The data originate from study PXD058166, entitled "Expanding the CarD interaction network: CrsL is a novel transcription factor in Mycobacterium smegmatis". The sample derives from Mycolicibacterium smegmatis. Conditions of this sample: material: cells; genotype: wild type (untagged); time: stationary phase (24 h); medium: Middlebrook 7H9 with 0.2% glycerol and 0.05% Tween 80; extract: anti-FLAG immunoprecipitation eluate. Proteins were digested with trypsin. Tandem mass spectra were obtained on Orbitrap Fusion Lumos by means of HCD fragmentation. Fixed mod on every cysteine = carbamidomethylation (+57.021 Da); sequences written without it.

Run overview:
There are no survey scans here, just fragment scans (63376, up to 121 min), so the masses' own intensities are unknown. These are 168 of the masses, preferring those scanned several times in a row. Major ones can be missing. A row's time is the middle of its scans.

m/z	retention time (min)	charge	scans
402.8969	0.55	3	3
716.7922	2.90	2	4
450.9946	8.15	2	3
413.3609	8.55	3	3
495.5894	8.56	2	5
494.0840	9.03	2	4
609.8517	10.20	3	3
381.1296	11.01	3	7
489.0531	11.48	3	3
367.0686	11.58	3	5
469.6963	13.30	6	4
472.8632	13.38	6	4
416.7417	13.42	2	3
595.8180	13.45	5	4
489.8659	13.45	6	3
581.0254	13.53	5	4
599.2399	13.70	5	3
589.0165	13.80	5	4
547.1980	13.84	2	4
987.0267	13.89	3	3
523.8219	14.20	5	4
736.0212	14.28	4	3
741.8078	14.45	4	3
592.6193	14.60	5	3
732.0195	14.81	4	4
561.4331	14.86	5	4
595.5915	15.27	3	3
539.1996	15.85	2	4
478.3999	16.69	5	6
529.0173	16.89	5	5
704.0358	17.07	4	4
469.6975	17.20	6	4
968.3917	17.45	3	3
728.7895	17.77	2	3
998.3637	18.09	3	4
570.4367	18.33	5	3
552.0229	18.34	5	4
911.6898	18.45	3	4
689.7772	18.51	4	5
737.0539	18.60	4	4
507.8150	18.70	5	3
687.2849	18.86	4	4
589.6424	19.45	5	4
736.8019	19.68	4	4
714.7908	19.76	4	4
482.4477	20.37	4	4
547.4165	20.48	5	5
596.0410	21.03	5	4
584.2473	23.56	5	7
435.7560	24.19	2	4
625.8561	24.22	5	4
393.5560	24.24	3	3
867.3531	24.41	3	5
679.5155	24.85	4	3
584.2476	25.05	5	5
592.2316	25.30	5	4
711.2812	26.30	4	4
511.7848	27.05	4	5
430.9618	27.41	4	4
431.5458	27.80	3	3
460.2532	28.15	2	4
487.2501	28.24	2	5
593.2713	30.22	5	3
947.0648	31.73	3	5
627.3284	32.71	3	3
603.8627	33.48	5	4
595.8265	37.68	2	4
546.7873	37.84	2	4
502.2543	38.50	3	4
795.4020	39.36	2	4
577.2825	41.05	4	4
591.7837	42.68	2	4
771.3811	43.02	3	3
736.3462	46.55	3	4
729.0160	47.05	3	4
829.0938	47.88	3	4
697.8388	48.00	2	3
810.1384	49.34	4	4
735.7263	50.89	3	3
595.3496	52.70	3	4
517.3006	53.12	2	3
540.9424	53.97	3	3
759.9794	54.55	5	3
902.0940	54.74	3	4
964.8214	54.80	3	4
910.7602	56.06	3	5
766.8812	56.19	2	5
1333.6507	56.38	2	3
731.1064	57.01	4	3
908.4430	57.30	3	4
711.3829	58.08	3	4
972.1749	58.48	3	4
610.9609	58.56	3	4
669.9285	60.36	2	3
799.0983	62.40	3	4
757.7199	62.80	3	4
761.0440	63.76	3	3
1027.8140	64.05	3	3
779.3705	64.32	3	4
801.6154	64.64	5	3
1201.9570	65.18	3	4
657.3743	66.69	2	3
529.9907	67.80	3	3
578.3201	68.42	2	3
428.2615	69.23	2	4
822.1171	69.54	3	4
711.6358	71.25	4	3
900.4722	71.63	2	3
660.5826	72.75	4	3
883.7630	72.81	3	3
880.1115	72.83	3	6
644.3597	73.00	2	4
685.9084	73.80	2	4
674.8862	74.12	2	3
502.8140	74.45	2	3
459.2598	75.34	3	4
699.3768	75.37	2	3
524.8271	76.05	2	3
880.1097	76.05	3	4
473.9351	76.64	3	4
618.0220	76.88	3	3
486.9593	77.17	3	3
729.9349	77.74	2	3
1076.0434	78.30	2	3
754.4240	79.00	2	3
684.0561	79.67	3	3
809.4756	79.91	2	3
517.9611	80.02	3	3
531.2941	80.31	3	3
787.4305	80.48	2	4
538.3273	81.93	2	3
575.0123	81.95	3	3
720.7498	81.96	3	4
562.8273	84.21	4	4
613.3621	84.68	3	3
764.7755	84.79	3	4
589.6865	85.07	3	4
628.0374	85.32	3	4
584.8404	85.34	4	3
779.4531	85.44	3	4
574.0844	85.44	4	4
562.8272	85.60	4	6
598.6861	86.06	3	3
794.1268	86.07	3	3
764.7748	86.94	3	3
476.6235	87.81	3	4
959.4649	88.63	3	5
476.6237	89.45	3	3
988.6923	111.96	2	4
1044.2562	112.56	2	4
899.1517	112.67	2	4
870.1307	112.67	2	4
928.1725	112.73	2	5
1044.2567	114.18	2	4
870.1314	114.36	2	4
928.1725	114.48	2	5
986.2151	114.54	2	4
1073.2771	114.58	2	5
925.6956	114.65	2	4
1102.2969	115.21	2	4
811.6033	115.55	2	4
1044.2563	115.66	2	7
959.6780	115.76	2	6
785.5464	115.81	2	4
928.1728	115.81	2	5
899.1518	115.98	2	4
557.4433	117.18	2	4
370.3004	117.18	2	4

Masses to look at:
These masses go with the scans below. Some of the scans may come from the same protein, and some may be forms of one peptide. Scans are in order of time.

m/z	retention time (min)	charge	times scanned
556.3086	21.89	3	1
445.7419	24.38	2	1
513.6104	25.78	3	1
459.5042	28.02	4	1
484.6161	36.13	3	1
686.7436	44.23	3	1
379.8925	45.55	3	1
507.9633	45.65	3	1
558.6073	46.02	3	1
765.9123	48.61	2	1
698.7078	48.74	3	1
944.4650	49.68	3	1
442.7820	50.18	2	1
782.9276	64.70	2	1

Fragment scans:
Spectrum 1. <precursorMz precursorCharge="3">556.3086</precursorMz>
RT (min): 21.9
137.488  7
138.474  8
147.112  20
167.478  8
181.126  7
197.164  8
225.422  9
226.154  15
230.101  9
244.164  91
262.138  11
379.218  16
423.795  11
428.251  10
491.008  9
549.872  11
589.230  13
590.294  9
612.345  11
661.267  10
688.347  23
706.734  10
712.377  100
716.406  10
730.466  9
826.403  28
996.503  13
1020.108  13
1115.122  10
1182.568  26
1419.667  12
Candidate: KIADGLPSQIREDPK
ID confidence: highly likely
Source protein: Branched-chain amino acid ABC transporter (LivG) (MSMEI_3167, I7FDP2)
Interpreted peaks:
147.112 → y1
226.154 → y2-H2O
244.164 → y2
428.251 → b4
712.377 → b13(2+)

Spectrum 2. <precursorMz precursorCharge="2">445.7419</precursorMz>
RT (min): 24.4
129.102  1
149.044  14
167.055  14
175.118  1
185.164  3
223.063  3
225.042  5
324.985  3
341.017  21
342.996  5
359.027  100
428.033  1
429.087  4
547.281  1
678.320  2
Candidate: LVMGVTDR
ID confidence: highly likely
Source protein: Branched-chain amino acid ABC transporter (LivG) (MSMEI_3167, I7FDP2)
Interpreted peaks:
175.118 → y1
185.164 → a2
547.281 → y5
678.320 → y6

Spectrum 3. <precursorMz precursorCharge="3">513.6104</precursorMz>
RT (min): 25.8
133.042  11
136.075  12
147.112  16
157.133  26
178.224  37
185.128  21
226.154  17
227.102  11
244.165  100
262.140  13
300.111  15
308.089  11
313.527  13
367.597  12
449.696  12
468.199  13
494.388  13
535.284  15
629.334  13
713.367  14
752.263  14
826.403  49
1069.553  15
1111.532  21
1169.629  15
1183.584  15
Candidate: IADGLPSQIREDPK
ID confidence: highly likely
Source protein: Branched-chain amino acid ABC transporter (LivG) (MSMEI_3167, I7FDP2)
Interpreted peaks:
147.112 → y1
157.133 → a2
185.128 → b2
226.154 → y2-H2O
244.165 → y2
535.284 → y9(2+)
713.367 → y13(2+)
1069.553 → y9

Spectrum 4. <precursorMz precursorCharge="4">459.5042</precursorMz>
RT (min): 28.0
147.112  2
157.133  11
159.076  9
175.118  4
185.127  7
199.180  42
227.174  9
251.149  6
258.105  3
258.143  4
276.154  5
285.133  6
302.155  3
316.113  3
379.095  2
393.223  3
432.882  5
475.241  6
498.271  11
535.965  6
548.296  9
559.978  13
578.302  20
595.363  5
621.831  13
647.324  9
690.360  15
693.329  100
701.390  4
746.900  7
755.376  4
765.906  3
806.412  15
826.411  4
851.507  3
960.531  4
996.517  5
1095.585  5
Candidate: SAALLHFVGIAHRGEEK
ID confidence: almost certain
Source protein: Branched-chain amino acid ABC transporter (LivG) (MSMEI_3167, I7FDP2)
Interpreted peaks:
147.112 → y1
159.076 → b2
258.143 → y2-H2O
276.154 → y2
316.113 → GEE internal
498.271 → y13(3+)
535.965 → y14(3+)
548.296 → y10(2+)
621.831 → y11(2+)
690.360 → y12(2+)
746.900 → y13(2+)
755.376 → y6
826.411 → y7
996.517 → y9
1095.585 → y10
Apparently also in the isolation window: LIDNAAFR (2+), giving y1 175.118, b2 227.174, y3 393.223, y5 578.302, y6 693.329, y7 806.412

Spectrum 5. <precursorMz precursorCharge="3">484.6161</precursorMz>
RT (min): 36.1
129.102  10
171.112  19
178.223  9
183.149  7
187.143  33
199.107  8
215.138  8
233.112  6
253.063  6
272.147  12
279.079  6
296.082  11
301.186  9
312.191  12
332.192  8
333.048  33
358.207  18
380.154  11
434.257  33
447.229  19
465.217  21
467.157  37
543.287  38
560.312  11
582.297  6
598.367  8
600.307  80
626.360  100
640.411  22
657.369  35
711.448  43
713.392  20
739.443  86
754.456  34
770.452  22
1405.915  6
Candidate: RGEILGLIGPNGAGK
ID confidence: highly likely
Source protein: Branched-chain amino acid ABC transporter (LivG) (MSMEI_3167, I7FDP2)
Interpreted peaks:
129.102 → y1-H2O
171.112 → LG internal
272.147 → y6(2+)
332.192 → y4
543.287 → y6
598.367 → a6
600.307 → y7
626.360 → b6
711.448 → a7
713.392 → y8
739.443 → b7

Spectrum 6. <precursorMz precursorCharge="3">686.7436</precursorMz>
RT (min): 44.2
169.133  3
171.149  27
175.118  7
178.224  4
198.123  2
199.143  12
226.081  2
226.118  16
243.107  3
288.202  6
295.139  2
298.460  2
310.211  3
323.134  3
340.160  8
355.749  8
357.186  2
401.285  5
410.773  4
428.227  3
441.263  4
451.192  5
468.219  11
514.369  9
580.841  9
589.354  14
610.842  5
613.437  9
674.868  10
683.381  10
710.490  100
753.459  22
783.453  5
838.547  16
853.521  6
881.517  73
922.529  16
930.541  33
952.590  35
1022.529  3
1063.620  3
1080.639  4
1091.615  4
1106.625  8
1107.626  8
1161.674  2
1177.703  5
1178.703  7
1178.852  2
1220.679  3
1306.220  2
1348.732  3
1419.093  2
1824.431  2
Candidate: VVGIRVEQPQNQPVLLLR
ID confidence: almost certain
Source protein: BFN domain-containing protein (MSMEG_3645, A0QYG0)
Interpreted peaks:
171.149 → a2
175.118 → y1
198.123 → QP-CO internal
199.143 → b2
226.118 → QP internal
243.107 → QN internal
288.202 → y2
310.211 → PVL internal
340.160 → PQN internal
355.749 → y6(2+)
401.285 → y3
441.263 → b8(2+)
468.219 → QPQN internal
514.369 → y4
580.841 → y10-NH3(2+)
589.354 → y10(2+)
610.842 → b11(2+)
613.437 → y5
674.868 → b12(2+)
710.490 → y6
753.459 → b7
838.547 → y7
853.521 → a8
881.517 → b8
930.541 → y16(2+)
952.590 → y8
1063.620 → y9-NH3
1080.639 → y9
1106.625 → b10
1107.626 → b10 isotope
1177.703 → y10
1178.703 → y10 isotope
1220.679 → b11
1348.732 → b12

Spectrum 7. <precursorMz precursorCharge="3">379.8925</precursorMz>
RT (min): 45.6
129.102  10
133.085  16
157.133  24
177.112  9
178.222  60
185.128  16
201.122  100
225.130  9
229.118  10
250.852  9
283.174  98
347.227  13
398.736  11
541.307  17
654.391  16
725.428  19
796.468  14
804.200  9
Candidate: DLIAALGHSLK
ID confidence: almost certain
Source protein: BFN domain-containing protein (MSMEG_3645, A0QYG0)
Interpreted peaks:
129.102 → y1-H2O
157.133 → IA-CO internal
185.128 → IA internal
201.122 → a2
229.118 → b2
347.227 → y3
398.736 → y8(2+)
541.307 → y5
725.428 → y7
796.468 → y8

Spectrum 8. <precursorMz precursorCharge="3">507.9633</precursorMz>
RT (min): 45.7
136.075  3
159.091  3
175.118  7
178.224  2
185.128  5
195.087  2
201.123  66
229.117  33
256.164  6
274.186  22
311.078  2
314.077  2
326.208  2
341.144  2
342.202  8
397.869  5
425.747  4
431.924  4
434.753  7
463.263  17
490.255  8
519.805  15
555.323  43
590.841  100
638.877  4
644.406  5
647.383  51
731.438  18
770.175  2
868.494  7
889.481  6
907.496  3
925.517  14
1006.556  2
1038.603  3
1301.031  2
Compared with scan 7, the neutral mass is about 384.21 Da heavier. The peaks in common include that scan's b2. Shifted by that mass, divided by the ion's charge: scan 7's y3 to 731.438 (y6 here), y5 to 925.517 (y8 here), y8(2+) to 590.841 (y11(2+) here).
Candidate: DLIAALGHSLKEVR
ID confidence: almost certain
Source protein: BFN domain-containing protein (MSMEG_3645, A0QYG0)
Interpreted peaks:
175.118 → y1
185.128 → IA internal
195.087 → GH internal
201.123 → a2
229.117 → b2
256.164 → IAA internal
274.186 → y2
342.202 → b3
425.747 → y7-H2O(2+)
431.924 → y12(3+)
434.753 → y7(2+)
463.263 → y8(2+)
519.805 → y9(2+)
555.323 → y10(2+)
590.841 → y11(2+)
644.406 → y5
647.383 → y12(2+)
731.438 → y6
868.494 → y7
925.517 → y8
1038.603 → y9

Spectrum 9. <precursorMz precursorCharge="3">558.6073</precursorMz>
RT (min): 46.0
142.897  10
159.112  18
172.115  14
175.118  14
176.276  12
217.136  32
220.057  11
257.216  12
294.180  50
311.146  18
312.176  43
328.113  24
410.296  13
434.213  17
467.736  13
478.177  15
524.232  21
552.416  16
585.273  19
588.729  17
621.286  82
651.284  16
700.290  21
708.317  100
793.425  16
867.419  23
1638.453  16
Candidate: FKEFLDSVSPDDFK
ID confidence: highly likely
Source protein: BFN domain-containing protein (MSMEG_3645, A0QYG0)
Interpreted peaks:
294.180 → y2
311.146 → y5(2+)
328.113 → PDD internal
434.213 → b7(2+)
524.232 → y4
621.286 → y5
708.317 → y6
867.419 → b7

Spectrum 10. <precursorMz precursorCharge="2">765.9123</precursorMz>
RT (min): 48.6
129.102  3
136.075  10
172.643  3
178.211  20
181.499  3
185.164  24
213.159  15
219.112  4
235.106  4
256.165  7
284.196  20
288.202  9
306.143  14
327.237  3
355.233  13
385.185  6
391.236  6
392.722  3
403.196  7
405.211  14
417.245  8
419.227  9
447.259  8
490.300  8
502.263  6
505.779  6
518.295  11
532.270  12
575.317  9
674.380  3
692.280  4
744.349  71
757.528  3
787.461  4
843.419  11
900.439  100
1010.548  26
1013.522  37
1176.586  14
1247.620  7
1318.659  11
Candidate: VIAAYLGVPDDEIR
ID confidence: almost certain
Source protein: Branched-chain amino acid ABC transporter (LivG) (MSMEI_3167, I7FDP2)
Interpreted peaks:
136.075 → imm. Y
185.164 → a2
213.159 → b2
235.106 → AY internal
256.165 → IAA internal
284.196 → b3
288.202 → y2
306.143 → AAY internal
327.237 → a4
355.233 → b4
405.211 → AYLG internal
417.245 → y3
419.227 → IAAY internal
490.300 → a5
518.295 → b5
532.270 → y4
744.349 → y6
787.461 → b8
843.419 → y7
900.439 → y8
1013.522 → y9
1176.586 → y10
1247.620 → y11
1318.659 → y12

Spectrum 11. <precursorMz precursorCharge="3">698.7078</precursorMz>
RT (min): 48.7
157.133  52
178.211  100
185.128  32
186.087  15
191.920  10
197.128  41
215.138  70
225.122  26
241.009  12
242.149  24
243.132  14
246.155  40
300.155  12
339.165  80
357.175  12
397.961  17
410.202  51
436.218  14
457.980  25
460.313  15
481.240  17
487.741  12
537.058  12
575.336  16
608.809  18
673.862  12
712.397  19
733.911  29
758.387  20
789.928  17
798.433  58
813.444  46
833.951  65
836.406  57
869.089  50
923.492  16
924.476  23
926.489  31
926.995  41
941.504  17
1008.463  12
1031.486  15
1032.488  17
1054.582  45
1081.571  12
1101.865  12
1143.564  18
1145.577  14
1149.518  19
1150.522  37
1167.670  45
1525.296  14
Candidate: EINAAEGEILLQTHDLTVK
ID confidence: almost certain
Source protein: Branched-chain amino acid ABC transporter (LivG) (MSMEI_3167, I7FDP2)
Interpreted peaks:
186.087 → NA internal
215.138 → a2
225.122 → b2-H2O
242.149 → LQ internal
243.132 → b2
300.155 → GEI internal
339.165 → b3-H2O
357.175 → b3
410.202 → b4-H2O
460.313 → y4
481.240 → b5-H2O
575.336 → y5
712.397 → y6
733.911 → y13(2+)
798.433 → y14(2+)
813.444 → y7
833.951 → y15(2+)
923.492 → y8-H2O
924.476 → y8-NH3
926.489 → y17(2+)
926.995 → y17(2+) isotope
941.504 → y8
1054.582 → y9
1167.670 → y10

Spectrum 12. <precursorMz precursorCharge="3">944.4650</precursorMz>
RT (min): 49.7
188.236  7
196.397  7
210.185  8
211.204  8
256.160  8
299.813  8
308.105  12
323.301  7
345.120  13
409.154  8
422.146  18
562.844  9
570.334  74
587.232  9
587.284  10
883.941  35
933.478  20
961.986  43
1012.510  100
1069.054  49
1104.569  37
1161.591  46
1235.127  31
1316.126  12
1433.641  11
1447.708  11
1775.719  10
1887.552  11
Candidate: TTCFNAITGVYRPSSGSVTFDGAPLGR
ID confidence: highly likely
Source protein: Branched-chain amino acid ABC transporter (LivG) (MSMEI_3167, I7FDP2)
Interpreted peaks:
308.105 → CF internal
345.120 → b3-H2O
409.154 → TCF internal
422.146 → CFN internal
570.334 → y6
883.941 → y17(2+)
933.478 → y9
961.986 → y19(2+)
1012.510 → y20(2+)
1069.054 → y21(2+)
1104.569 → y22(2+)
1161.591 → y23(2+)
1235.127 → y24(2+)
1447.708 → y15

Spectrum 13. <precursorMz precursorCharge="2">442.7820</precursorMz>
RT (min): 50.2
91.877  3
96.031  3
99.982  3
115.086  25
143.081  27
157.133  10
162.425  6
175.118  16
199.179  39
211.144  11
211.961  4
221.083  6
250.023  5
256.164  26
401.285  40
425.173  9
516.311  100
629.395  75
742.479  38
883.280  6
Candidate: AALIDLIR
ID confidence: almost certain
Source protein: Branched-chain amino acid ABC transporter (LivG) (MSMEI_3167, I7FDP2)
Interpreted peaks:
115.086 → a2
143.081 → b2
175.118 → y1
256.164 → b3
401.285 → y3
516.311 → y4
629.395 → y5
742.479 → y6

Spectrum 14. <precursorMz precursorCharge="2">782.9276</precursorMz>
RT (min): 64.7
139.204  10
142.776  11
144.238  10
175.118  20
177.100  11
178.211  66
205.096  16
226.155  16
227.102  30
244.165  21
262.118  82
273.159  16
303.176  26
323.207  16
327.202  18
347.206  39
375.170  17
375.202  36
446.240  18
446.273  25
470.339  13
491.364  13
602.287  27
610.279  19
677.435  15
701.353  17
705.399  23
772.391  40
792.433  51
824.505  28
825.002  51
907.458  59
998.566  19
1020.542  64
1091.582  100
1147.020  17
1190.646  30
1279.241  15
Candidate: FGGLVALDSVNFGIR
ID confidence: almost certain
Source protein: Branched-chain amino acid ABC transporter (LivG) (MSMEI_3167, I7FDP2)
Interpreted peaks:
175.118 → y1
177.100 → a2
205.096 → b2
262.118 → b3
327.202 → GGLV internal
347.206 → a4
375.202 → b4
705.399 → y6
792.433 → y7
907.458 → y8
1020.542 → y9
1091.582 → y10
1190.646 → y11

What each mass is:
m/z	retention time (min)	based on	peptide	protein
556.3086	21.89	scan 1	KIADGLPSQIREDPK	Branched-chain amino acid ABC transporter (LivG) (I7FDP2)
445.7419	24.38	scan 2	LVMGVTDR	Branched-chain amino acid ABC transporter (LivG) (I7FDP2)
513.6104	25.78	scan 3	IADGLPSQIREDPK	Branched-chain amino acid ABC transporter (LivG) (I7FDP2)
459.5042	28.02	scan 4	SAALLHFVGIAHRGEEK	Branched-chain amino acid ABC transporter (LivG) (I7FDP2)
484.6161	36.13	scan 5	RGEILGLIGPNGAGK	Branched-chain amino acid ABC transporter (LivG) (I7FDP2)
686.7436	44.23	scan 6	VVGIRVEQPQNQPVLLLR	BFN domain-containing protein (A0QYG0)
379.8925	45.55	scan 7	DLIAALGHSLK	BFN domain-containing protein (A0QYG0)
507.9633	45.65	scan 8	DLIAALGHSLKEVR	BFN domain-containing protein (A0QYG0)
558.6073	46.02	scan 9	FKEFLDSVSPDDFK	BFN domain-containing protein (A0QYG0)
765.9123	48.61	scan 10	VIAAYLGVPDDEIR	Branched-chain amino acid ABC transporter (LivG) (I7FDP2)
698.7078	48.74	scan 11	EINAAEGEILLQTHDLTVK	Branched-chain amino acid ABC transporter (LivG) (I7FDP2)
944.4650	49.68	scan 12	TTCFNAITGVYRPSSGSVTFDGAPLGR	Branched-chain amino acid ABC transporter (LivG) (I7FDP2)
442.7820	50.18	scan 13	AALIDLIR	Branched-chain amino acid ABC transporter (LivG) (I7FDP2)
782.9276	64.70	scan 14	FGGLVALDSVNFGIR	Branched-chain amino acid ABC transporter (LivG) (I7FDP2)

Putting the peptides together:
- Scans 1, 2, 3, 4, 5, 10, 11, 12, 13 and 14: 10 peptides of Branched-chain amino acid ABC transporter (LivG) (MSMEI_3167, I7FDP2). These scans cover residues 21-96, 159-175, 215-222, 240-247 and 256-284 of its 284 residues.
- Scans 6, 7, 8 and 9: 4 peptides of BFN domain-containing protein (MSMEG_3645, A0QYG0). These scans cover residues 6-23, 63-76 and 149-162 of its 164 residues.